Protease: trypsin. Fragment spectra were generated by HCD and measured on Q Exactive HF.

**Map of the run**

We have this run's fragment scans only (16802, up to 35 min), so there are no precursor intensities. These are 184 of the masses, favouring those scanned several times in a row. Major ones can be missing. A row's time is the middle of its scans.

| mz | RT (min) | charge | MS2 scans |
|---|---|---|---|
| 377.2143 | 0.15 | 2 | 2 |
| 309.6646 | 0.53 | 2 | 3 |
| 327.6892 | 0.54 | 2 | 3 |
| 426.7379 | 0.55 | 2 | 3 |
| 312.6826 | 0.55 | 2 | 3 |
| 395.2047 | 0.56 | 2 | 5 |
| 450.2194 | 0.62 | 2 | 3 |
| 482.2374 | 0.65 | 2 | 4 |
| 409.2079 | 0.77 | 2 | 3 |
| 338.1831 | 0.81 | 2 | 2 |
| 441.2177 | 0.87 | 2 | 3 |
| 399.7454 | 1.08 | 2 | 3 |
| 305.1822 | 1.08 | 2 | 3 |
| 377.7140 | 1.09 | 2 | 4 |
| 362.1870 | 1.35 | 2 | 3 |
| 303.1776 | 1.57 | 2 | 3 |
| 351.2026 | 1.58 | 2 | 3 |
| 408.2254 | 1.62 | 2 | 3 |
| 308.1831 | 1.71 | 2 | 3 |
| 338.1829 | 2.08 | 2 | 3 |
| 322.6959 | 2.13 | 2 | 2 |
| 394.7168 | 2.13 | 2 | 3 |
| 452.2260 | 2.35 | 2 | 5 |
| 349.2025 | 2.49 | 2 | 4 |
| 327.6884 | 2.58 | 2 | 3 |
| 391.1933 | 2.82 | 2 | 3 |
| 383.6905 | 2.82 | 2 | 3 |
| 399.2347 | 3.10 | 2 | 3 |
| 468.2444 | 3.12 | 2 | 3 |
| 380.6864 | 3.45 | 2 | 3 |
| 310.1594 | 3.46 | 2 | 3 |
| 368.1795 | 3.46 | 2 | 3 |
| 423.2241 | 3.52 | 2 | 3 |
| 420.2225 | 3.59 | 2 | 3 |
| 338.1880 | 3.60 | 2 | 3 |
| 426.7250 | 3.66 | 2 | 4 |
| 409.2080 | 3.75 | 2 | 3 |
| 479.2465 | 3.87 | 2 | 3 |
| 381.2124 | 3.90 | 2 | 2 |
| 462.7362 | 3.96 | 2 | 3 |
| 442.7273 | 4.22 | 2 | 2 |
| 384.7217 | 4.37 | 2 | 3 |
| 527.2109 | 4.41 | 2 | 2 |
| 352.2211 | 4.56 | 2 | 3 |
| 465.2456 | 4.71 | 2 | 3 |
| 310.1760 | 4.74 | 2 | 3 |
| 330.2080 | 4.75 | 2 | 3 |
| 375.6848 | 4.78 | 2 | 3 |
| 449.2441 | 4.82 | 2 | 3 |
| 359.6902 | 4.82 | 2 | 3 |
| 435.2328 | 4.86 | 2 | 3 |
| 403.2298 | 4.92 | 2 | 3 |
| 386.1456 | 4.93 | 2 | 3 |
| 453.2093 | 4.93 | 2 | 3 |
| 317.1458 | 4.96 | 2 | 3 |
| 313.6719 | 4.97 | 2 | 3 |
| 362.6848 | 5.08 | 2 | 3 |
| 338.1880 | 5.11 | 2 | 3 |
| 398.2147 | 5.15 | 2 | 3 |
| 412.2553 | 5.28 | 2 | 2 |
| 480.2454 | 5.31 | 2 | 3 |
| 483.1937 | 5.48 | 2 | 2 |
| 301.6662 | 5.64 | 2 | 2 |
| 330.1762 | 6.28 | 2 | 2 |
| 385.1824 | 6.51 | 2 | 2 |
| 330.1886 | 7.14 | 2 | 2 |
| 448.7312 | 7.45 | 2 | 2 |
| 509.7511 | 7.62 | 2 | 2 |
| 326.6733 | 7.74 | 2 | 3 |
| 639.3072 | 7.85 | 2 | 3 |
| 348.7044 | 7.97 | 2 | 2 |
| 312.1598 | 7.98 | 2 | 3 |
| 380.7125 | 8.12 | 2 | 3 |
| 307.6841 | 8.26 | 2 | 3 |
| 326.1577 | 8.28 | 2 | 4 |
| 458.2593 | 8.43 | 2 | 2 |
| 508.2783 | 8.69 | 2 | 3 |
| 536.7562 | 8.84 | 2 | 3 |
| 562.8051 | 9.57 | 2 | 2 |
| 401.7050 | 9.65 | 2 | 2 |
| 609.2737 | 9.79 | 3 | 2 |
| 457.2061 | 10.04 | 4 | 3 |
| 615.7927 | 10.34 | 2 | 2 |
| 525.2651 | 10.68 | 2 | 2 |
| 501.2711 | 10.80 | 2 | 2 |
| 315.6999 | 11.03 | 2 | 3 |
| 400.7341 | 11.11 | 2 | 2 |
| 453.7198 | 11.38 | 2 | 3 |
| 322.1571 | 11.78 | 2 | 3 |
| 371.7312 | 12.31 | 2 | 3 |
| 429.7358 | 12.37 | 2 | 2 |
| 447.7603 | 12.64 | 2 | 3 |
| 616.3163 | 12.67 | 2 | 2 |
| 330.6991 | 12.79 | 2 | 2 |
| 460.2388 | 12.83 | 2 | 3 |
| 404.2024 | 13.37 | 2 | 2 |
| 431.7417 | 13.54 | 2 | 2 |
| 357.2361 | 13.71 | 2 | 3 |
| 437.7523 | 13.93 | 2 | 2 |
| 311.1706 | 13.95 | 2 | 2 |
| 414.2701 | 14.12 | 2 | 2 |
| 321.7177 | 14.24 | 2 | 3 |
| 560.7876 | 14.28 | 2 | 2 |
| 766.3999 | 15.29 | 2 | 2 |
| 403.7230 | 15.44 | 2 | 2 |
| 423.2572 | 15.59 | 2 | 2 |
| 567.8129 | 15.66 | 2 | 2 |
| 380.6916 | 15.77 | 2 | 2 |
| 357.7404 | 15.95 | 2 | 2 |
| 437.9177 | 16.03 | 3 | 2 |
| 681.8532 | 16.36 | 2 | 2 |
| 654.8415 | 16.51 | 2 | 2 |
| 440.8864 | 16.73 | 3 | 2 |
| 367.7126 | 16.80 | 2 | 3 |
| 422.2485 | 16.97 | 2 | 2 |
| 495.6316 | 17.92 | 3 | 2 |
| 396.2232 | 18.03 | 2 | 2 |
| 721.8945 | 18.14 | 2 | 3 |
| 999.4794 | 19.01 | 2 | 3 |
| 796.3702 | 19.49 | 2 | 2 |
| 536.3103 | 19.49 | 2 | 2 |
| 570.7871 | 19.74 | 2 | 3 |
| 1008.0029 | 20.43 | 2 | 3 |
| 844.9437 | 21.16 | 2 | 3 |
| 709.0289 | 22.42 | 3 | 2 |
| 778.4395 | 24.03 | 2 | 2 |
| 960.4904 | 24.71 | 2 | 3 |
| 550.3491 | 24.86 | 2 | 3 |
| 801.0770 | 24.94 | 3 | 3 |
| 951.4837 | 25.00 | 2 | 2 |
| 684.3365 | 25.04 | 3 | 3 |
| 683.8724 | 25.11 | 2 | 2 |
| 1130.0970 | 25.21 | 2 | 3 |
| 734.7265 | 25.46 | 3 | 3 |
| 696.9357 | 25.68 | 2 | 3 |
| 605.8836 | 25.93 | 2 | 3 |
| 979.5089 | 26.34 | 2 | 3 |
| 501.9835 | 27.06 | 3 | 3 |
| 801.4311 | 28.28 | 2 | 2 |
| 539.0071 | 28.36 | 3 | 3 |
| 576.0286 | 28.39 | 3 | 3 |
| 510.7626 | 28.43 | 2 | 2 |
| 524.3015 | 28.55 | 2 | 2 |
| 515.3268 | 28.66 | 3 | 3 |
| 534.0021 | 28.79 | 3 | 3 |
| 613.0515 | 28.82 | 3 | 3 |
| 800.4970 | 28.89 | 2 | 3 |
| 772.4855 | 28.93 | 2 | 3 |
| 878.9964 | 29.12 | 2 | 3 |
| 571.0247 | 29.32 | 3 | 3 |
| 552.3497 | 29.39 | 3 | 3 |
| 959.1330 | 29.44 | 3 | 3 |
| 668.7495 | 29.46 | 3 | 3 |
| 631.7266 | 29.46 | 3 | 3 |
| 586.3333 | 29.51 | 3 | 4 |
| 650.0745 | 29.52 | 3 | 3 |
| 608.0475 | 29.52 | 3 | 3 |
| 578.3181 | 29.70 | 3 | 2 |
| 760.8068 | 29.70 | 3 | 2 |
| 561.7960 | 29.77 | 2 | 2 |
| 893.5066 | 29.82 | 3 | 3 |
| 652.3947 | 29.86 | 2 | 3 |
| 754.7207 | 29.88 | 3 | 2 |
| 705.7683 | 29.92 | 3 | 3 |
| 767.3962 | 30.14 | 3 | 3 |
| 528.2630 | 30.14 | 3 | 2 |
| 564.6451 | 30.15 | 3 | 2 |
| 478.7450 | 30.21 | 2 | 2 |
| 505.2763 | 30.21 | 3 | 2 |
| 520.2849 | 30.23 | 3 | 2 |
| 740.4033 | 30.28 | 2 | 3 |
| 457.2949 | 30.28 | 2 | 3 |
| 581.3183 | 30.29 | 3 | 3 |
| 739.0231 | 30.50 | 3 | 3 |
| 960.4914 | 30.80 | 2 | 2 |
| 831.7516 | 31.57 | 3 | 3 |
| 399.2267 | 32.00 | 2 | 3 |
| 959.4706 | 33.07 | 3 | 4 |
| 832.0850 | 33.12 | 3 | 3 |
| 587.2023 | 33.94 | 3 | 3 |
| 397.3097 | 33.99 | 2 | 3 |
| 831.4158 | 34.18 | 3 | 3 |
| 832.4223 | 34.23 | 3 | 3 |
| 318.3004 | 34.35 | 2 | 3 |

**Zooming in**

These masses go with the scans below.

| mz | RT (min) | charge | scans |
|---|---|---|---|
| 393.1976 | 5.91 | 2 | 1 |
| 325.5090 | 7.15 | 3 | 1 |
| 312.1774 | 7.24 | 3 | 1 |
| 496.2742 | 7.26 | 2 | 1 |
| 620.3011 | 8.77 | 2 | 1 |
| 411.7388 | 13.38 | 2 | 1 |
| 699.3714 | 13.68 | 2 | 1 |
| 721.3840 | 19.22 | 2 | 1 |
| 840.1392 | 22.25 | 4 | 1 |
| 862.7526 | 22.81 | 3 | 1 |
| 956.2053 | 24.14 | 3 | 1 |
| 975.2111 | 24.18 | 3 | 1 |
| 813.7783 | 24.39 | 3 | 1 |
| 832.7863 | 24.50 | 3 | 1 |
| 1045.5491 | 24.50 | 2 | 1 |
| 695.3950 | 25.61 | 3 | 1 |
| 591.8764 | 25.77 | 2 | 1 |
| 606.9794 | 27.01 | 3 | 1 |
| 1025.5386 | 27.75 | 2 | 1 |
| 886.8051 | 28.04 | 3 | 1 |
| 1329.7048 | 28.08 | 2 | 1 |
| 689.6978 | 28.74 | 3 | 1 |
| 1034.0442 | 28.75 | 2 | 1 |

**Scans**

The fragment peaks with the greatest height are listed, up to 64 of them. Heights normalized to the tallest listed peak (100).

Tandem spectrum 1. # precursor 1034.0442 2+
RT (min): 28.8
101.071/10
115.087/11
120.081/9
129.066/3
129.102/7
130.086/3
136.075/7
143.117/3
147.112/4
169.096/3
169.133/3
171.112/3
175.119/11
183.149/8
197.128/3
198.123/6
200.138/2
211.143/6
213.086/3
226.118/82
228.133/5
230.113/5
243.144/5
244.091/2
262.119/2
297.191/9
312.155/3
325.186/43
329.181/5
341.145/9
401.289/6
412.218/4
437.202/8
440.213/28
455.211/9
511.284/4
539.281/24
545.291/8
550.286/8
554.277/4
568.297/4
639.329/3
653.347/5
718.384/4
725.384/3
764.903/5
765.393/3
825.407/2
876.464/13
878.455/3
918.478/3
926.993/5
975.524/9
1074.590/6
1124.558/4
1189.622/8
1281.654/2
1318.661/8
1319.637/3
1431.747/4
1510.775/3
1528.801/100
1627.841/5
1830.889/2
Peptide: VDPQVPIEDVVGTMADLIR
Certainty: firm, 99%
Fragment matches:
- 175.12: y1 +R
- 401.29: y3 +LI
- 718.38: y6 +MAD
- 876.46: y8 +GT
- 975.52: y9 +V
- 1074.59: y10 +V
- 1189.62: y11 +D
- 1318.66: y12 +E
- 1431.75: y13 +I
- 1528.80: y14 +P
- 764.90: y14^2
- 926.99: y17^2 +PQV
- 312.16: b3 +VDP
- 440.21: b4 +Q
- 539.28: b5 +V
- 878.46: b8 +PIE
- 1510.78: y14-H2O
- 918.48: y17-NH3^2
- 412.22: a4
- 511.28: a5
- 169.13: internal VP-CO
- 183.15: internal PI-CO
- 197.13: internal VP
- 198.12: internal PQ-CO
- 200.14: internal QV-CO
- 211.14: internal PI
- 213.09: internal DP
- 226.12: internal PQ
- 228.13: internal QV
- 325.19: internal PQV
- 341.15: internal DPQ
- 455.21: internal PIED
- 554.28: internal PIEDV
- 653.35: internal PIEDVV
- 101.07: immonium Q

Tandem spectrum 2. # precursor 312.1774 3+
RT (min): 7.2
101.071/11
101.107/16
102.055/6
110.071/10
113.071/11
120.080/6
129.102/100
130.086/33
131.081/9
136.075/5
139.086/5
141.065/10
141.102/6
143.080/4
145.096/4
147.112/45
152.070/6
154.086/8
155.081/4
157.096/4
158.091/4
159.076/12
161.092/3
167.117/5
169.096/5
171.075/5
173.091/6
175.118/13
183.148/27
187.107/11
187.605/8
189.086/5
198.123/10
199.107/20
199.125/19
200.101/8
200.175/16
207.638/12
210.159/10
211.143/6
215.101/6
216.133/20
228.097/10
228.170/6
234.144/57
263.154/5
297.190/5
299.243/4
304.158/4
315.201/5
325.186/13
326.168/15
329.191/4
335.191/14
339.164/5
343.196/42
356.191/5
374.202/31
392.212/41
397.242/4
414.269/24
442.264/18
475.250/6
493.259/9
Peptide: KVDVTGTSK
Certainty: firm, 99%
Fragment matches:
- 147.11: y1 +K
- 234.14: y2 +S
- 335.19: y3 +T
- 392.21: y4 +G
- 493.26: y5 +T
- 228.17: b2 +KV
- 343.20: b3 +D
- 442.26: b4 +V
- 129.10: y1-H2O
- 130.09: y1-NH3
- 216.13: y2-H2O
- 374.20: y4-H2O
- 187.61: y4-H2O^2
- 475.25: y5-H2O
- 210.16: b2-H2O
- 211.14: b2-NH3
- 325.19: b3-H2O
- 326.17: b3-NH3
- 263.15: b5-H2O^2
- 101.11: a1
- 200.18: a2
- 315.20: a3
- 414.27: a4
- 131.08: internal TG-CO
- 141.07: internal TG-H2O
- 159.08: internal TG
- 161.09: internal TS-CO
- 171.08: internal TS-H2O
- 187.11: internal VD-CO
- 189.09: internal TS
- 215.10: internal VD

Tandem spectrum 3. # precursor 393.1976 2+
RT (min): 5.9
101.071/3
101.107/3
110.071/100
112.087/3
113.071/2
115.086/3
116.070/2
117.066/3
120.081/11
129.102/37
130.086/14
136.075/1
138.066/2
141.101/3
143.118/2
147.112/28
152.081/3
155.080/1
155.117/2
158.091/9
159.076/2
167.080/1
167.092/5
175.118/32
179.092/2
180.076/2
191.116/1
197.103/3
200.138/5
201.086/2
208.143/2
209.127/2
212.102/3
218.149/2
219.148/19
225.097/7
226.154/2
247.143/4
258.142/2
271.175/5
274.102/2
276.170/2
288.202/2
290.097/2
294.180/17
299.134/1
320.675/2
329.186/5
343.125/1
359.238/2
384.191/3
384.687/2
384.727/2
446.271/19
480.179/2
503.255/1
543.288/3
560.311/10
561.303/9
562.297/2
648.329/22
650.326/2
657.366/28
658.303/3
Peptide: HSDSALR
Certainty: firm, 99%
Fragment matches:
- 175.12: y1 +R
- 288.20: y2 +L
- 359.24: y3 +A
- 446.27: y4 +S
- 561.30: y5 +D
- 648.33: y6 +S
- 225.10: b2 +HS
- 158.09: y1-NH3
- 271.18: y2-NH3
- 543.29: y5-H2O
- 480.18: b5-H2O
- 197.10: a2
- 384.19: precursor-H2O^2
- 384.69: precursor-NH3^2
- 159.08: internal SA
- 274.10: internal DSA
- 290.10: internal SDS
- 110.07: immonium H
- 112.09: immonium R-NH3

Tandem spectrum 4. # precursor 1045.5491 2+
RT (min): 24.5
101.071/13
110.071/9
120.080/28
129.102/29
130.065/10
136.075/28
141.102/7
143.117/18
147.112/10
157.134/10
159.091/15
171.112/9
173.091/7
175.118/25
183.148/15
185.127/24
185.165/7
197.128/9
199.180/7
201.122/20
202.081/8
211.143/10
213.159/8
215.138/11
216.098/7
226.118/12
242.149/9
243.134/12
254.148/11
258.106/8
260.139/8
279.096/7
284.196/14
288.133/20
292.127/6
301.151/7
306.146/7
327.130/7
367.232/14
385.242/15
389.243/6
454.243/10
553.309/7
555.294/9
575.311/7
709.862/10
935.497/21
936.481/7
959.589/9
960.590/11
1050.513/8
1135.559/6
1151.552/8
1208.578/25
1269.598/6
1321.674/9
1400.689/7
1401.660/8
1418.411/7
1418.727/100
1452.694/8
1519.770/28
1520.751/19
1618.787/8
Peptide: LAVTWTPIGTDVNFGEITR
Certainty: firm, 99%
Fragment matches:
- 175.12: y1 +R
- 389.24: y3 +IT
- 575.31: y5 +GE
- 935.50: y8 +VNF
- 1050.51: y9 +D
- 1151.55: y10 +T
- 1208.58: y11 +G
- 1321.67: y12 +I
- 1418.73: y13 +P
- 709.86: y13^2
- 1519.77: y14 +T
- 185.13: b2 +LA
- 284.20: b3 +V
- 385.24: b4 +T
- 1400.69: y13-H2O
- 367.23: b4-H2O
- 553.31: b5-H2O
- 157.13: a2
- 143.12: internal AV-CO
- 171.11: internal AV
- 183.15: internal PI-CO
- 197.13: internal IT-H2O
- 201.12: internal VT
- 211.14: internal PI
- 215.14: internal IT
- 243.13: internal EI
- 260.14: internal TW-CO
- 288.13: internal TW
- 120.08: immonium F
- 159.09: immonium W

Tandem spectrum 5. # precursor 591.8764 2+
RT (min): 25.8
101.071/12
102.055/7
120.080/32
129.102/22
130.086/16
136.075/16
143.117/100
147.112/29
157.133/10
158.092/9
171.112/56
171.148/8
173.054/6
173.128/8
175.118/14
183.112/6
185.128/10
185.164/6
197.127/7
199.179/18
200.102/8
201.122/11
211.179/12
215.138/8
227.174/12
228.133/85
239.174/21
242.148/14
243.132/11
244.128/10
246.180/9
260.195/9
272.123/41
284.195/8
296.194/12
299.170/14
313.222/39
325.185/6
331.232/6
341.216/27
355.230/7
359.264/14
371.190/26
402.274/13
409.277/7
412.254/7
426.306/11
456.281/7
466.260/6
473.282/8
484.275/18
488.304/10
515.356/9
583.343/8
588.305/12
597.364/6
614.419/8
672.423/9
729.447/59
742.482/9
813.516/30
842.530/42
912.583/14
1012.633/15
Peptide: GLGLLGAIELVK
Certainty: firm, 99%
Fragment matches:
- 147.11: y1 +K
- 246.18: y2 +V
- 359.26: y3 +L
- 488.30: y4 +E
- 672.42: y6 +AI
- 729.45: y7 +G
- 842.53: y8 +L
- 1012.63: y10 +GL
- 171.11: b2 +GL
- 228.13: b3 +G
- 341.22: b4 +L
- 129.10: y1-H2O
- 130.09: y1-NH3
- 143.12: a2
- 313.22: a4
- 157.13: internal AI-CO
- 185.13: internal AI
- 199.18: internal LL-CO
- 215.14: internal IE-CO
- 227.17: internal LL
- 242.15: internal LGA
- 243.13: internal IE
- 284.20: internal LGL
- 355.23: internal LLGA
- 102.06: immonium E
Looks chimeric with: GDVVAQVIAALK (2+, m/z 592.36): b2 173.05, y2 260.20, b3 272.12, y3 331.23, b4 371.19, y5 515.36, y6 614.42, y7 742.48, y8 813.52, y9 912.58

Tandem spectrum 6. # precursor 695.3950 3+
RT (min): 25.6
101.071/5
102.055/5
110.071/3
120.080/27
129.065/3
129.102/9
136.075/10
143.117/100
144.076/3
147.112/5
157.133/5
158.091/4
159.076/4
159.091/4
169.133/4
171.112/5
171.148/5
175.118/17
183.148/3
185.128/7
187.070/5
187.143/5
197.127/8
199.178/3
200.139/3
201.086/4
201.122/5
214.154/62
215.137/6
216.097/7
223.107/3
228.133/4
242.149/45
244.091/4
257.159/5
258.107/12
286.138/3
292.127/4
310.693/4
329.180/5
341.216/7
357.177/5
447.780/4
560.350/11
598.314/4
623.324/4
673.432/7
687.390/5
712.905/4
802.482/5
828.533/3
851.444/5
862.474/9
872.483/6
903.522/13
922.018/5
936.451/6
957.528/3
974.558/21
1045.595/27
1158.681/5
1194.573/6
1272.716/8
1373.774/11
Peptide: [+57.0215]-LAVGEALTNLAATEIGSLKR
Certainty: good, 85%
Also possible: something unlisted [speculative, 15%]
Fragment matches:
- 175.12: y1 +R
- 560.35: y5
- 673.43: y6 +I
- 802.48: y7 +E
- 903.52: y8 +T
- 974.56: y9 +A
- 1045.60: y10 +A
- 1158.68: y11 +L
- 1272.72: y12 +N
- 1373.77: y13 +T
- 687.39: y13^2
- 872.48: y17^2
- 922.02: y18^2 +V
- 957.53: y19^2 +A
- 171.11: b1 +[+57.0215]-L
- 242.15: b2 +A
- 341.22: b3 +V
- 598.31: b6 +GEA
- 158.09: y1-NH3
- 200.14: y3-NH3^2
- 143.12: a1
- 214.15: a2
- 157.13: internal AL-CO
- 159.08: internal GE-CO
- 185.13: internal AL
- 187.07: internal GE
- 187.14: internal LT-CO
- 197.13: internal LT-H2O
- 201.09: internal EA
- 201.12: internal SL
- 215.14: internal LT
- 216.10: internal TN
- 228.13: internal NL
- 258.11: internal GEA
- 286.14: internal VGE
- 329.18: internal LTN
- 357.18: internal AVGE
- 102.06: immonium E

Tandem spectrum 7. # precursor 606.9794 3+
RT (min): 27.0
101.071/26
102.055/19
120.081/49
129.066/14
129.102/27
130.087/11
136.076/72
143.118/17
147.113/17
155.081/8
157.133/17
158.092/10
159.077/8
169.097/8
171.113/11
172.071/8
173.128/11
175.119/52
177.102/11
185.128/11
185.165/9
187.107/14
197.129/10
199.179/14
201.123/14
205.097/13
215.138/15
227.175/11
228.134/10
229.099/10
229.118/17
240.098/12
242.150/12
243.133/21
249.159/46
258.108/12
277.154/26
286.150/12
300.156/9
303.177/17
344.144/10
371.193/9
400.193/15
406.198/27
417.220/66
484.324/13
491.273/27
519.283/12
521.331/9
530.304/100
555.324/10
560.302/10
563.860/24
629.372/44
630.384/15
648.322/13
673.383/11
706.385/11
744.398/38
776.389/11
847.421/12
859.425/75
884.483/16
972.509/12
Peptide: YLELEQALDDVINQR
Certainty: firm, 99%
Fragment matches:
- 175.12: y1 +R
- 303.18: y2 +Q
- 417.22: y3 +N
- 530.30: y4 +I
- 629.37: y5 +V
- 744.40: y6 +D
- 859.43: y7 +D
- 972.51: y8 +L
- 277.15: b2 +YL
- 406.20: b3 +E
- 519.28: b4 +L
- 648.32: b5 +E
- 776.39: b6 +Q
- 847.42: b7 +A
- 158.09: y1-NH3
- 286.15: y2-NH3
- 400.19: y3-NH3
- 249.16: a2
- 157.13: internal AL-CO
- 185.13: internal AL
- 201.12: internal LD-CO
- 215.14: internal LE-CO
- 228.13: internal IN
- 229.12: internal LD
- 240.10: internal EQ-H2O
- 243.13: internal LE
- 258.11: internal EQ
- 300.16: internal ALD
- 344.14: internal LDD
- 371.19: internal LEQ
- 101.07: immonium Q
- 102.06: immonium E
- 136.08: immonium Y

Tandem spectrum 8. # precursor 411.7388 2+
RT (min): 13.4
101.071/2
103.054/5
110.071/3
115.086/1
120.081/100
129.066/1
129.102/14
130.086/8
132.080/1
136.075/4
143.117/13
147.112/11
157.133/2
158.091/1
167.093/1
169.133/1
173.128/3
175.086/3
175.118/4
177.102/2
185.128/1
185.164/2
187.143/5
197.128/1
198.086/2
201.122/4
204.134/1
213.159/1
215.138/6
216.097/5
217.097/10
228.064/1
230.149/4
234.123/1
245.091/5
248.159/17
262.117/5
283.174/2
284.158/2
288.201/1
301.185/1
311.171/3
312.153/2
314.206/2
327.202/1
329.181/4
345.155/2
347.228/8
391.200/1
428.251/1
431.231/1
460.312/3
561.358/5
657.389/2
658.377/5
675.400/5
Peptide: FNTLVTK
Certainty: firm, 99%
Fragment matches:
- 147.11: y1 +K
- 248.16: y2 +T
- 347.23: y3 +V
- 460.31: y4 +L
- 561.36: y5 +T
- 675.40: y6 +N
- 262.12: b2 +FN
- 129.10: y1-H2O
- 130.09: y1-NH3
- 230.15: y2-H2O
- 657.39: y6-H2O
- 658.38: y6-NH3
- 245.09: b2-NH3
- 345.16: b3-H2O
- 234.12: a2
- 173.13: internal VT-CO
- 185.16: internal LV-CO
- 187.14: internal TL-CO
- 197.13: internal TL-H2O
- 198.09: internal NT-H2O
- 201.12: internal VT
- 213.16: internal LV
- 215.14: internal TL
- 216.10: internal NT
- 311.17: internal NTL-H2O
- 314.21: internal TLV
- 329.18: internal NTL
- 428.25: internal NTLV
- 120.08: immonium F

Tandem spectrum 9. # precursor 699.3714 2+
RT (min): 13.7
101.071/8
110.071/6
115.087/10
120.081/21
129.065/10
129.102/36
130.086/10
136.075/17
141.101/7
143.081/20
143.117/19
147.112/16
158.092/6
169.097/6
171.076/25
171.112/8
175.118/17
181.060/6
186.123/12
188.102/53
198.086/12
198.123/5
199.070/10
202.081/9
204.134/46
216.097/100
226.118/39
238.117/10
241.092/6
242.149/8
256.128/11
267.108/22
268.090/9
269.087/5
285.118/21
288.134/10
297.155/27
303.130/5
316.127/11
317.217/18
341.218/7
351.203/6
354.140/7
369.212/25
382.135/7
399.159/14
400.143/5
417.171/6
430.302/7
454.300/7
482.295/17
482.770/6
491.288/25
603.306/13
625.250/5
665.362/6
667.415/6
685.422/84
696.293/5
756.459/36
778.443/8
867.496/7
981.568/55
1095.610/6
Peptide: NTSNPQAPGTLIGK
Certainty: firm, 99%
Fragment matches:
- 147.11: y1 +K
- 204.13: y2 +G
- 317.22: y3 +I
- 430.30: y4 +L
- 685.42: y7 +PGT
- 756.46: y8 +A
- 981.57: y10 +PQ
- 491.29: y10^2
- 1095.61: y11 +N
- 216.10: b2 +NT
- 303.13: b3 +S
- 417.17: b4 +N
- 129.10: y1-H2O
- 130.09: y1-NH3
- 186.12: y2-H2O
- 667.42: y7-H2O
- 867.50: y9-NH3
- 482.77: y10-NH3^2
- 198.09: b2-H2O
- 199.07: b2-NH3
- 285.12: b3-H2O
- 399.16: b4-H2O
- 400.14: b4-NH3
- 625.25: b6-NH3
- 696.29: b7-NH3
- 188.10: a2
- 141.10: internal AP-CO
- 143.12: internal IG-CO
- 169.10: internal AP
- 171.11: internal IG
- 198.12: internal PQ-CO
- 202.08: internal SN
- 226.12: internal PQ
- 238.12: internal PGT-H2O
- 256.13: internal PGT
- 297.16: internal PQA
- 369.21: internal PGTL
- 482.30: internal PGTLI
- 101.07: immonium Q

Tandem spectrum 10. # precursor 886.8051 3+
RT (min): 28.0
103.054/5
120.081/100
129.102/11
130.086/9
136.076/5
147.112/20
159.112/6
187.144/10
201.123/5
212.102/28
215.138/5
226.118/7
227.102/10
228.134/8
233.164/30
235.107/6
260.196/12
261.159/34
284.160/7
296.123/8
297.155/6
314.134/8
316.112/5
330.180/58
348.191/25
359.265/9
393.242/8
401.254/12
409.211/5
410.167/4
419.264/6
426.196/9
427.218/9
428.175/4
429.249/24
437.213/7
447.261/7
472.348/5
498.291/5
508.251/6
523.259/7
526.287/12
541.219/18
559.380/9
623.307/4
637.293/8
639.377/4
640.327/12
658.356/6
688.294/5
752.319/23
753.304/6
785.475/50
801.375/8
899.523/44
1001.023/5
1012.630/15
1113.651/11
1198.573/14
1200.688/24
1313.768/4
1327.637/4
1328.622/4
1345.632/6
Peptide: LFSVPNPGAAEDFLSTINPESLVIK
Certainty: firm, 99%
Fragment matches:
- 147.11: y1 +K
- 260.20: y2 +I
- 359.27: y3 +V
- 472.35: y4 +L
- 559.38: y5 +S
- 785.48: y7 +PE
- 393.24: y7^2
- 899.52: y8 +N
- 1113.65: y10 +TI
- 1200.69: y11 +S
- 1313.77: y12 +L
- 1001.02: y19^2
- 261.16: b2 +LF
- 348.19: b3 +S
- 447.26: b4 +V
- 658.36: b6 +PN
- 1198.57: b12
- 1345.63: b13 +F
- 129.10: y1-H2O
- 130.09: y1-NH3
- 498.29: y9-NH3^2
- 330.18: b3-H2O
- 429.25: b4-H2O
- 1327.64: b13-H2O
- 1328.62: b13-NH3
- 233.16: a2
- 419.26: a4
- 187.14: internal TI-CO
- 201.12: internal LS
- 212.10: internal PN
- 215.14: internal TI
- 226.12: internal PGA
- 227.10: internal PE
- 228.13: internal IN
- 235.11: internal FS
- 284.16: internal SVP
- 296.12: internal PES-H2O
- 297.16: internal PGAA
- 314.13: internal PES
- 316.11: internal AED
- 426.20: internal PGAAE
- 427.22: internal PESL
- 428.18: internal NPES
- 437.21: internal PNPGA
- 508.25: internal PNPGAA
- 526.29: internal PESLV
- 120.08: immonium F

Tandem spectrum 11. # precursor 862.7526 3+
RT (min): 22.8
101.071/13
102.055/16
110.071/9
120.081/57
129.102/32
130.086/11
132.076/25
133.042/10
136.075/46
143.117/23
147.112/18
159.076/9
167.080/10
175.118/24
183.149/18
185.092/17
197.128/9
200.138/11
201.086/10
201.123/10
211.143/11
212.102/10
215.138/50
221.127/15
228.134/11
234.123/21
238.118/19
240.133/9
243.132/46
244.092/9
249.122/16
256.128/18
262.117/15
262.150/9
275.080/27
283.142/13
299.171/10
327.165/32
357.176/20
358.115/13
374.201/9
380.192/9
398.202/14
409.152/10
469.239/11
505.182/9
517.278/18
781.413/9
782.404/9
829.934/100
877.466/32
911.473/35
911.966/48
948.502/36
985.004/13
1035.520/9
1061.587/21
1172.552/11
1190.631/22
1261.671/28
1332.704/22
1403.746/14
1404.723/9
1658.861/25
Peptide: LENC[+57.0215]TFYPSAAAAELAGFRPC[+57.0215]LK
Certainty: good, 85%
Also possible: IENC[+57.0215]TFYPSAAAAELAGFRPC[+57.0215]LK [speculative, 15%]
The I/L forms fit the peaks equally well.
Fragment matches (best match):
- 147.11: y1 +K
- 517.28: y4 +PC[+57.0215]L
- 877.47: y7 +GFR
- 948.50: y8 +A
- 1061.59: y9 +L
- 1190.63: y10 +E
- 1261.67: y11 +A
- 1332.70: y12 +A
- 1403.75: y13 +A
- 781.41: y15^2 +SA
- 1658.86: y16 +P
- 829.93: y16^2
- 911.47: y17^2 +Y
- 985.00: y18^2 +F
- 1035.52: y19^2 +T
- 1172.55: y21^2 +NC[+57.0215]
- 243.13: b2 +LE
- 357.18: b3 +N
- 129.10: y1-H2O
- 130.09: y1-NH3
- 215.14: a2
- 159.08: internal SA
- 167.08: internal PS-H2O
- 185.09: internal PS
- 201.09: internal AE
- 221.13: internal TF-CO
- 238.12: internal PSA-H2O
- 244.09: internal EN
- 249.12: internal TF
- 256.13: internal PSA
- 275.08: internal NC[+57.0215]
- 327.17: internal PSAA
- 398.20: internal PSAAA
- 409.15: internal C[+57.0215]TF
- 469.24: internal PSAAAA
- 102.06: immonium E
- 120.08: immonium F
- 133.04: immonium C(cam)
- 136.08: immonium Y

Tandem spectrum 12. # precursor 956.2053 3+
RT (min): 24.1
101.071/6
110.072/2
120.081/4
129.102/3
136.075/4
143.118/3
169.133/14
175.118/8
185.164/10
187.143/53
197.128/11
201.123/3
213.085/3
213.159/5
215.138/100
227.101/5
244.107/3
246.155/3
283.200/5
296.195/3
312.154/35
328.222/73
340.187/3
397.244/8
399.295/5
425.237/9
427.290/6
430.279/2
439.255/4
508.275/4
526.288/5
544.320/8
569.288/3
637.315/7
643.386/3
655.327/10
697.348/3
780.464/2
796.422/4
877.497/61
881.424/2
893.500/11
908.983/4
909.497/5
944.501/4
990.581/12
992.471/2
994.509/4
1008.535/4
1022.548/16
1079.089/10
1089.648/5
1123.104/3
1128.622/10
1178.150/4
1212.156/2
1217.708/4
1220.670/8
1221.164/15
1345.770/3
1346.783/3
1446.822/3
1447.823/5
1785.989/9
Peptide: TILVPVDITEPELTQQVIPHVNALAR
Certainty: firm, 99%
Fragment matches:
- 175.12: y1 +R
- 246.16: y2 +A
- 430.28: y4 +AL
- 544.32: y5 +N
- 643.39: y6 +V
- 877.50: y8 +PH
- 439.26: y8^2
- 990.58: y9 +I
- 1089.65: y10 +V
- 1217.71: y11 +Q
- 1345.77: y12 +Q
- 1446.82: y13 +T
- 1785.99: y16 +PEL
- 893.50: y16^2
- 1008.54: y18^2 +TE
- 1220.67: y22^2
- 215.14: b2 +TI
- 328.22: b3 +L
- 427.29: b4 +V
- 1212.16: y22-NH3^2
- 197.13: b2-H2O
- 187.14: a2
- 399.30: a4
- 185.16: internal LV-CO
- 213.16: internal LV
- 227.10: internal EP
- 296.20: internal VPV
- 312.15: internal PVD
- 340.19: internal PEL
- 425.24: internal PVDI
- 526.29: internal PVDIT
- 569.29: internal PELTQ
- 655.33: internal PVDITE
- 697.35: internal PELTQQ
- 101.07: immonium Q
- 110.07: immonium H
- 1221.16: y22^2 iso1
- 1346.78: y12 iso1
- 1447.82: y13 iso1

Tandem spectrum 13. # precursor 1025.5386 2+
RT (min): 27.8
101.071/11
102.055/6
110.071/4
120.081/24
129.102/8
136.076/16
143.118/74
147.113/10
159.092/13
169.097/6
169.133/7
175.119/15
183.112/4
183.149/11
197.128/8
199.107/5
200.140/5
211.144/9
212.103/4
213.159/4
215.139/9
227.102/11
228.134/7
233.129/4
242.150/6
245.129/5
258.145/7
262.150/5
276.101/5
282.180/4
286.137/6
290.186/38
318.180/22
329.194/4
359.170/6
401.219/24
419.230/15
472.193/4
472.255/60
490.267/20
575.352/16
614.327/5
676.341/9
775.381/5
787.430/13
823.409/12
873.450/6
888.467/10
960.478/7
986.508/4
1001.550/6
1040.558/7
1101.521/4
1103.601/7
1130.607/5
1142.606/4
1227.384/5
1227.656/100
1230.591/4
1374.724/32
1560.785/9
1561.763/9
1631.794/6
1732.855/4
Peptide: [+57.0215]-LFTAWFPELTPDTLVSR
Certainty: fair, 70%
Also possible: something unlisted [speculative, 30%]
Fragment matches:
- 175.12: y1 +R
- 262.15: y2 +S
- 575.35: y5 +TLV
- 787.43: y7 +PD
- 888.47: y8 +T
- 1001.55: y9 +L
- 1130.61: y10 +E
- 1227.66: y11 +P
- 614.33: y11^2
- 1374.72: y12 +F
- 1560.79: y13 +W
- 318.18: b2 +[+57.0215]-LF
- 419.23: b3 +T
- 490.27: b4 +A
- 676.34: b5 +W
- 823.41: b6 +F
- 245.13: y2-NH3
- 401.22: b3-H2O
- 472.26: b4-H2O
- 143.12: a1
- 290.19: a2
- 197.13: internal LT-H2O
- 199.11: internal TP
- 213.16: internal LV
- 215.14: internal LT
- 227.10: internal PE
- 359.17: internal TAW
- 102.06: immonium E
- 120.08: immonium F
- 159.09: immonium W

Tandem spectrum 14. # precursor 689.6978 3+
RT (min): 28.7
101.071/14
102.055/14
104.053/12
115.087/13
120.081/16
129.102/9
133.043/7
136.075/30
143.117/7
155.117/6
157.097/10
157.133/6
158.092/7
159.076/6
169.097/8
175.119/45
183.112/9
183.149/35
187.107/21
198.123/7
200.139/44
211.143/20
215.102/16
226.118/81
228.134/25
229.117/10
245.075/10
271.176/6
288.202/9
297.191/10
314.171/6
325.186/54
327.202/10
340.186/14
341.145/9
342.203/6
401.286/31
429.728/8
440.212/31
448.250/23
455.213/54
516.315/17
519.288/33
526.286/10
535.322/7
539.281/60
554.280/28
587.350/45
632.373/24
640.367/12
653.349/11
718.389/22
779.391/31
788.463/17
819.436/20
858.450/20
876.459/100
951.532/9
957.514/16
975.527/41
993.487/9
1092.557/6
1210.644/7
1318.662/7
The same neutral mass as scan 1, at another charge and at about the same time. Shared peaks include that scan's b4, b5, y1, y3, y6, y8, y9 and y12.
Peptide: VDPQVPIEDVVGTMADLIR
Certainty: firm, 99%
Fragment matches:
- 175.12: y1 +R
- 288.20: y2 +I
- 401.29: y3 +L
- 516.32: y4 +D
- 587.35: y5 +A
- 718.39: y6 +M
- 819.44: y7 +T
- 876.46: y8 +G
- 975.53: y9 +V
- 1318.66: y12 +EDV
- 215.10: b2 +VD
- 440.21: b4 +PQ
- 539.28: b5 +V
- 993.49: b9
- 1092.56: b10 +V
- 158.09: y1-NH3
- 271.18: y2-NH3
- 858.45: y8-H2O
- 429.73: y8-H2O^2
- 957.51: y9-H2O
- 187.11: a2
- 129.10: internal VG-CO
- 157.10: internal VG
- 159.08: internal GT
- 183.15: internal PI-CO
- 198.12: internal PQ-CO
- 200.14: internal QV-CO
- 211.14: internal PI
- 226.12: internal PQ
- 228.13: internal QV
- 229.12: internal DL
- 245.08: internal ED
- 314.17: internal DVV
- 325.19: internal PQV
- 340.19: internal PIE
- 341.15: internal DPQ
- 342.20: internal DLI
- 455.21: internal PIED
- 535.32: internal PQVPI
- 554.28: internal PIEDV
- 653.35: internal PIEDVV
- 101.07: immonium Q
- 102.06: immonium E
- 104.05: immonium M

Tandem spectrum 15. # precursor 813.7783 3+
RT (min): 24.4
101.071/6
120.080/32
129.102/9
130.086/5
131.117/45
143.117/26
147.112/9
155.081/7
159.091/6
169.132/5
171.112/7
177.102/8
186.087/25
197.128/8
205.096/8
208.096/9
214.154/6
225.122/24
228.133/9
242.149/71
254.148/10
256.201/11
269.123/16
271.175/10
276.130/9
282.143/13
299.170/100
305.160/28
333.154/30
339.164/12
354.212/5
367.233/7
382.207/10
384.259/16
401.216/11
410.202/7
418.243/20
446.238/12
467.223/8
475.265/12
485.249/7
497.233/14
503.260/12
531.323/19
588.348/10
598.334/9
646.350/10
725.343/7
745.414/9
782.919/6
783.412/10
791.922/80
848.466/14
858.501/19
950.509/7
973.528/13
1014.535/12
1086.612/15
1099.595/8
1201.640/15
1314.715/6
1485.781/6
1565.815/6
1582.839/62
Peptide: IQGIGAGFIPGNLDLDLVDRVEK
Certainty: firm, 99%
Fragment matches:
- 147.11: y1 +K
- 531.32: y4 +RVE
- 646.35: y5 +D
- 745.41: y6 +V
- 858.50: y7 +L
- 973.53: y8 +D
- 1086.61: y9 +L
- 1201.64: y10 +D
- 1314.72: y11 +L
- 1485.78: y13 +GN
- 1582.84: y14 +P
- 791.92: y14^2
- 848.47: y15^2 +I
- 950.51: y17^2 +GF
- 1014.54: y19^2 +GA
- 1099.60: y21^2 +GI
- 242.15: b2 +IQ
- 299.17: b3 +G
- 129.10: y1-H2O
- 130.09: y1-NH3
- 1565.82: y14-NH3
- 782.92: y14-H2O^2
- 783.41: y14-NH3^2
- 225.12: b2-NH3
- 282.14: b3-NH3
- 214.15: a2
- 271.18: a3
- 143.12: internal GI-CO
- 155.08: internal PG
- 171.11: internal GI
- 177.10: internal GF-CO
- 186.09: internal QG
- 205.10: internal GF
- 228.13: internal NL
- 269.12: internal PGN
- 333.15: internal GAGF
- 382.21: internal IPGN
- 497.23: internal PGNLD
- 101.07: immonium Q
- 120.08: immonium F

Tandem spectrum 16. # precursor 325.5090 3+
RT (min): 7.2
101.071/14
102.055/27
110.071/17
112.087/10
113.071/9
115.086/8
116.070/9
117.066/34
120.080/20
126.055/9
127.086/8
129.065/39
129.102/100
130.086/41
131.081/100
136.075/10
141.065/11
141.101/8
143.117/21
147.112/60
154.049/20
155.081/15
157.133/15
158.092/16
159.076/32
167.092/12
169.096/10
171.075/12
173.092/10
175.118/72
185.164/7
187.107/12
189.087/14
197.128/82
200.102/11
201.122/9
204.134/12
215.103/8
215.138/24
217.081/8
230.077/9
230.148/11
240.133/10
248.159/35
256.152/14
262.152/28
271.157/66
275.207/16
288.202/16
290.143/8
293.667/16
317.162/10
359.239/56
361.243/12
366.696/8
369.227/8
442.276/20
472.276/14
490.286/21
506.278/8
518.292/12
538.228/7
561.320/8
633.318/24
Peptide: EIVDNEKK
Certainty: firm, 99%
Fragment matches:
- 147.11: y1 +K
- 275.21: y2 +K
- 518.29: y4 +NE
- 633.32: y5 +D
- 317.16: y5^2
- 366.70: y6^2 +V
- 129.10: y1-H2O
- 130.09: y1-NH3
- 102.06: a1
- 215.14: a2

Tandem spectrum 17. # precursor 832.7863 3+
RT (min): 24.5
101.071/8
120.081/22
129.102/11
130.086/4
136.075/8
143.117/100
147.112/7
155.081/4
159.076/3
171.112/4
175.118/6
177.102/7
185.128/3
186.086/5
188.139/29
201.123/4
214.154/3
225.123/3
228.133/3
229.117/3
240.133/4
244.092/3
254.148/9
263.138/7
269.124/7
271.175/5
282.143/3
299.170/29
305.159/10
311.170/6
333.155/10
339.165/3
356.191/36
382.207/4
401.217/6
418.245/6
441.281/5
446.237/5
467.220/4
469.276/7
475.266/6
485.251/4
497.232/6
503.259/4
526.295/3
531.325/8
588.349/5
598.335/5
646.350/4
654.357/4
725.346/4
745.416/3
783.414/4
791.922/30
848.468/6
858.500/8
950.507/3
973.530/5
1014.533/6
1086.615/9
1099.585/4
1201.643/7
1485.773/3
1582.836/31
Against scan 15, this peptide measures about 57.02 Da heavier. The peaks in common include scan 15's y10, y13, y14, y14^2, y15^2, y17^2, y19^2 and y21^2. Moved by the same mass: scan 15's b2 to 299.17, b3 to 356.19.
Peptide: [+57.0215]-IQGIGAGFIPGNLDLDLVDRVEK
Certainty: good, 90%
Fragment matches:
- 147.11: y1 +K
- 531.33: y4 +RVE
- 646.35: y5 +D
- 745.42: y6 +V
- 858.50: y7 +L
- 973.53: y8 +D
- 1086.62: y9 +L
- 1201.64: y10 +D
- 1485.77: y13 +GNL
- 1582.84: y14 +P
- 791.92: y14^2
- 848.47: y15^2 +I
- 950.51: y17^2 +GF
- 1014.53: y19^2 +GA
- 1099.59: y21^2 +GI
- 171.11: b1 +[+57.0215]-I
- 299.17: b2 +Q
- 356.19: b3 +G
- 469.28: b4 +I
- 526.30: b5 +G
- 654.36: b7 +AG
- 129.10: y1-H2O
- 130.09: y1-NH3
- 282.14: b2-NH3
- 339.17: b3-NH3
- 783.41: b8-H2O
- 143.12: a1
- 271.18: a2
- 441.28: a4
- 155.08: internal PG
- 186.09: internal QG
- 201.12: internal LD-CO
- 228.13: internal NL
- 229.12: internal LD
- 269.12: internal PGN
- 333.16: internal GAGF
- 382.21: internal IPGN
- 497.23: internal PGNLD
- 101.07: immonium Q
- 120.08: immonium F

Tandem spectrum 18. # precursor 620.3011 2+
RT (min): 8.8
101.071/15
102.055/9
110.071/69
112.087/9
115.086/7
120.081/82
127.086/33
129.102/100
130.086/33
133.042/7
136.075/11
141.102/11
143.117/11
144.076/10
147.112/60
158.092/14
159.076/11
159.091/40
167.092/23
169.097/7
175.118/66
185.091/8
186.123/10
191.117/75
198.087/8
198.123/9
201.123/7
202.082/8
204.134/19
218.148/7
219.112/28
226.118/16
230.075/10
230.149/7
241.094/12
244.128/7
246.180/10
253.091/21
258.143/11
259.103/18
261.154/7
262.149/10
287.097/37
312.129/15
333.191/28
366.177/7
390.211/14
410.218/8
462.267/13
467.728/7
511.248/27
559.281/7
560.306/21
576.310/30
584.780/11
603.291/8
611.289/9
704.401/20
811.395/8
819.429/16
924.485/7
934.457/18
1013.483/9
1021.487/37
Peptide: AFSDDKNTVSR
Certainty: firm, 99%
Fragment matches:
- 175.12: y1 +R
- 262.15: y2 +S
- 462.27: y4 +TV
- 576.31: y5 +N
- 704.40: y6 +K
- 819.43: y7 +D
- 410.22: y7^2
- 934.46: y8 +D
- 467.73: y8^2
- 1021.49: y9 +S
- 511.25: y9^2
- 584.78: y10^2 +F
- 219.11: b2 +AF
- 158.09: y1-NH3
- 559.28: y5-NH3
- 191.12: a2
- 611.29: precursor-H2O^2
- 112.09: immonium R-NH3
- 120.08: immonium F

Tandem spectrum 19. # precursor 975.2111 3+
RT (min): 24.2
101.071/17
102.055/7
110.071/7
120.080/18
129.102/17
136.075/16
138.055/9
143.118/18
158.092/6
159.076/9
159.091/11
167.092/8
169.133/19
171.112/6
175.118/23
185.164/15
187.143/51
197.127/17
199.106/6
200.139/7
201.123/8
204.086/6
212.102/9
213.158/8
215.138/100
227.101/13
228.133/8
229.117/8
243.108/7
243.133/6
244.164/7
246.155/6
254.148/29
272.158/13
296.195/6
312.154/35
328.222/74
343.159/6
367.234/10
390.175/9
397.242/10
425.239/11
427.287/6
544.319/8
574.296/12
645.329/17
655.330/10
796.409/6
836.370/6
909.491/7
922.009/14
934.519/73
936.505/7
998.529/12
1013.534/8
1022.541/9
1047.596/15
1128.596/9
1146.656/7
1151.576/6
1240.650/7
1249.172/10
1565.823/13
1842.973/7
Peptide: TILVPVDITEPELTQQVIPH[+57.0215]VNALAR
Certainty: tentative, 40%
Also possible: something unlisted [tentative, 60%]
Fragment matches:
- 175.12: y1 +R
- 246.16: y2 +A
- 544.32: y5 +NAL
- 934.52: y8 +PH[+57.0215]V
- 1047.60: y9 +I
- 922.01: y16^2
- 1249.17: y22^2
- 215.14: b2 +TI
- 328.22: b3 +L
- 427.29: b4 +V
- 158.09: y1-NH3
- 1240.65: y22-NH3^2
- 197.13: b2-H2O
- 187.14: a2
- 185.16: internal LV-CO
- 199.11: internal EP-CO
- 200.14: internal QV-CO
- 201.12: internal DI-CO
- 213.16: internal LV
- 227.10: internal EP
- 228.13: internal QV
- 229.12: internal DI
- 243.13: internal EL
- 296.20: internal VPV
- 312.15: internal PVD
- 425.24: internal PVDI
- 655.33: internal PVDITE
- 101.07: immonium Q
- 102.06: immonium E
- 110.07: immonium H

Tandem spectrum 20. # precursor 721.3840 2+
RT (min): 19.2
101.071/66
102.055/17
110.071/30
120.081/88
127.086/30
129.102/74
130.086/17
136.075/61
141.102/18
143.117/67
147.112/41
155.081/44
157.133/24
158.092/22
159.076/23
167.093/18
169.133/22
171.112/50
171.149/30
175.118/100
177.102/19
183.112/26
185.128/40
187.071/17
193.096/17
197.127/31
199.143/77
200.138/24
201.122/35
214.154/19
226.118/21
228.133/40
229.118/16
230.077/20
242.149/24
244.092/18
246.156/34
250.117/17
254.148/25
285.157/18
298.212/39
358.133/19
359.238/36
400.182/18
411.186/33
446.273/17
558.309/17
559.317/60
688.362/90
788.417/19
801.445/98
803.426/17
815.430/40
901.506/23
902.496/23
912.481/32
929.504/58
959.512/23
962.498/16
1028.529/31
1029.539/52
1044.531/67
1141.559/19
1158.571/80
Peptide: LGINDQLEAEIAR
Certainty: firm, 99%
Fragment matches:
- 175.12: y1 +R
- 246.16: y2 +A
- 359.24: y3 +I
- 559.32: y5 +AE
- 688.36: y6 +E
- 801.45: y7 +L
- 929.50: y8 +Q
- 1044.53: y9 +D
- 1158.57: y10 +N
- 171.11: b2 +LG
- 158.09: y1-NH3
- 912.48: y8-NH3
- 143.12: a2
- 285.16: internal GIN
- 358.13: internal NDQ
- 400.18: internal GIND
- 101.07: immonium Q
- 102.06: immonium E

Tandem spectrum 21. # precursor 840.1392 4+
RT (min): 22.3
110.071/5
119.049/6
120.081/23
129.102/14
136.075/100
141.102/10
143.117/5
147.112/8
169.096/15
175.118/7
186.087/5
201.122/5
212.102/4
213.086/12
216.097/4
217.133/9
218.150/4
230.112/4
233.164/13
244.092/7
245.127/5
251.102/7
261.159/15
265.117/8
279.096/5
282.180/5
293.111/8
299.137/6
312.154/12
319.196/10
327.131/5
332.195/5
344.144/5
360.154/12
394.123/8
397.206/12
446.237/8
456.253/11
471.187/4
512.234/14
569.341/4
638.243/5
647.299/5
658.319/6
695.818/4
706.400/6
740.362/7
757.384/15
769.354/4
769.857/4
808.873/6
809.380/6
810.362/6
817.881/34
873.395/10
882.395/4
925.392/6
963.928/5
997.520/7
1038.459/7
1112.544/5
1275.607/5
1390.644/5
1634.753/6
Peptide: IFANPDVPALDDYYEPFDYDYQHLHTAK
Certainty: firm, 99%
Fragment matches:
- 147.11: y1 +K
- 218.15: y2 +A
- 319.20: y3 +T
- 456.25: y4 +H
- 569.34: y5 +L
- 706.40: y6 +H
- 997.52: y8 +YQ
- 1112.54: y9 +D
- 1275.61: y10 +Y
- 1390.64: y11 +D
- 695.82: y11^2
- 769.35: y12^2 +F
- 1634.75: y13 +P
- 817.88: y13^2
- 882.40: y14^2 +E
- 963.93: y15^2 +Y
- 261.16: b2 +IF
- 332.20: b3 +A
- 446.24: b4 +N
- 658.32: b6 +PD
- 757.38: b7 +V
- 129.10: y1-H2O
- 201.12: y2-NH3
- 808.87: y13-H2O^2
- 873.40: y14-H2O^2
- 740.36: b7-NH3
- 233.16: a2
- 141.10: internal PA-CO
- 169.10: internal PA
- 186.09: internal AN
- 212.10: internal NP
- 213.09: internal PD
- 217.13: internal PF-CO
- 245.13: internal PF
- 251.10: internal DY-CO
- 265.12: internal YE-CO
- 279.10: internal DY
- 282.18: internal PAL
- 293.11: internal YE
- 299.14: internal YY-CO
- 312.15: internal PDV
- 327.13: internal YY
- 344.14: internal LDD
- 360.15: internal PFD
- 394.12: internal DDY
- 397.21: internal PALD
- 512.23: internal PALDD
- 638.24: internal PFDYD
- 110.07: immonium H
- 120.08: immonium F
- 136.08: immonium Y
- 769.86: y12^2 iso1
- 809.38: y13-H2O^2 iso1

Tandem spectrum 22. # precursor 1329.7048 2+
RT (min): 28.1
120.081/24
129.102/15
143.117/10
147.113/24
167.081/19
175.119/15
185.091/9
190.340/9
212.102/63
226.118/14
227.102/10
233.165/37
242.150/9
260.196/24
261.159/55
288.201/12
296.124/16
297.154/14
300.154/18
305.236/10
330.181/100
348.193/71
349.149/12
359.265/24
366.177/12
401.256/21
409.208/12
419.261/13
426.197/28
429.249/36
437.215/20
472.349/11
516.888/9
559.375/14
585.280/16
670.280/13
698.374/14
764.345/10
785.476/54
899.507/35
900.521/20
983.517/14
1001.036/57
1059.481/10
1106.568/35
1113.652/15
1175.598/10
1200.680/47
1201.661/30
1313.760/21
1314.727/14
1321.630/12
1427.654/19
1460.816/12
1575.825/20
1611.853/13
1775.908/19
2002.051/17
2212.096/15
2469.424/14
Same neutral mass as scan 10, at another charge and at about the same time. Shared peaks include that scan's y4, y5, y7, y8, y10, y11, y12 and y19^2.
Peptide: LFSVPNPGAAEDFLSTINPESLVIK
Certainty: firm, 99%
Fragment matches:
- 147.11: y1 +K
- 260.20: y2 +I
- 359.27: y3 +V
- 472.35: y4 +L
- 559.38: y5 +S
- 785.48: y7 +PE
- 899.51: y8 +N
- 1113.65: y10 +TI
- 1200.68: y11 +S
- 1313.76: y12 +L
- 1460.82: y13 +F
- 1775.91: y16 +AED
- 1001.04: y19^2 +PGA
- 1106.57: y21^2 +PN
- 261.16: b2 +LF
- 348.19: b3 +S
- 129.10: y1-H2O
- 330.18: b3-H2O
- 429.25: b4-H2O
- 233.17: a2
- 212.10: internal PN
- 226.12: internal PGA
- 227.10: internal PE
- 297.15: internal PGAA
- 366.18: internal PNPG
- 426.20: internal PGAAE
- 437.22: internal PNPGA
- 120.08: immonium F

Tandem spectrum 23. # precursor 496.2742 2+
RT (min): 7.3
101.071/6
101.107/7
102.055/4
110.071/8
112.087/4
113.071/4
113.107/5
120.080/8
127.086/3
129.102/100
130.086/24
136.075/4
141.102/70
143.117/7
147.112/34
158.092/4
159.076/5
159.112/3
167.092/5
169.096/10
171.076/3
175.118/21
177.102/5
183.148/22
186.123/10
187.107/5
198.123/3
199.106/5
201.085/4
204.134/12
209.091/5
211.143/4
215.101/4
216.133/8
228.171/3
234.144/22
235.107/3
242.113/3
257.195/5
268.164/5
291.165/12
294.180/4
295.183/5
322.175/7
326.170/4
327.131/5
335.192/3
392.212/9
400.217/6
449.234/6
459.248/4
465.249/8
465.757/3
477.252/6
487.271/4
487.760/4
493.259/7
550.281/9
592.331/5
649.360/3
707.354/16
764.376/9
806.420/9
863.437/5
Compared with scan 2, the neutral mass is about 57.02 Da heavier. Recurring here: that scan's y1, y2, y3, y4 and y5. Shifted by that mass: scan 2's b3 to 400.22.
Peptide: [+57.0215]-KVDVTGTSK
Certainty: fair, 75%
Also possible: something unlisted [speculative, 25%]
Fragment matches:
- 147.11: y1 +K
- 234.14: y2 +S
- 335.19: y3 +T
- 392.21: y4 +G
- 493.26: y5 +T
- 592.33: y6 +V
- 707.35: y7 +D
- 806.42: y8 +V
- 186.12: b1 +[+57.0215]-K
- 400.22: b3 +VD
- 129.10: y1-H2O
- 130.09: y1-NH3
- 216.13: y2-H2O
- 268.16: b2-NH3
- 257.20: a2
- 487.27: precursor-H2O^2
- 487.76: precursor-NH3^2
- 101.11: immonium K

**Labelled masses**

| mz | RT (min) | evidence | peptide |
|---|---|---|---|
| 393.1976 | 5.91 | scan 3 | HSDSALR |
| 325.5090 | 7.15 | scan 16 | EIVDNEKK |
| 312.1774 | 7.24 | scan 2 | KVDVTGTSK |
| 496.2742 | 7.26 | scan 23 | [+57.0215]-KVDVTGTSK (uncertain) |
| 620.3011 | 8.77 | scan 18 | AFSDDKNTVSR |
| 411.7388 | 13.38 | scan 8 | FNTLVTK |
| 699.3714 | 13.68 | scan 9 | NTSNPQAPGTLIGK |
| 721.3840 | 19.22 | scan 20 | LGINDQLEAEIAR |
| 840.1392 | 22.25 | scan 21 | IFANPDVPALDDYYEPFDYDYQHLHTAK |
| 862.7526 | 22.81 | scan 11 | LENC[+57.0215]TFYPSAAAAELAGFRPC[+57.0215]LK |
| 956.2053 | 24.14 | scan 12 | TILVPVDITEPELTQQVIPHVNALAR |
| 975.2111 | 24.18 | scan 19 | TILVPVDITEPELTQQVIPH[+57.0215]VNALAR (only a guess) |
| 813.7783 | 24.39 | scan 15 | IQGIGAGFIPGNLDLDLVDRVEK |
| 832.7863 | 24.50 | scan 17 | [+57.0215]-IQGIGAGFIPGNLDLDLVDRVEK |
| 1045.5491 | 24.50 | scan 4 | LAVTWTPIGTDVNFGEITR |
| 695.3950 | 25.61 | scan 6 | [+57.0215]-LAVGEALTNLAATEIGSLKR |
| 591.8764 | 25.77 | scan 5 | GLGLLGAIELVK |
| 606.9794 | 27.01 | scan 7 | YLELEQALDDVINQR |
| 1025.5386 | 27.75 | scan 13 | [+57.0215]-LFTAWFPELTPDTLVSR (uncertain) |
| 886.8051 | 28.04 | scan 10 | LFSVPNPGAAEDFLSTINPESLVIK |
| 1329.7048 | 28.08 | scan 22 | LFSVPNPGAAEDFLSTINPESLVIK |
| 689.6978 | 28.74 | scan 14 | VDPQVPIEDVVGTMADLIR |
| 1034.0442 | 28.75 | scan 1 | VDPQVPIEDVVGTMADLIR |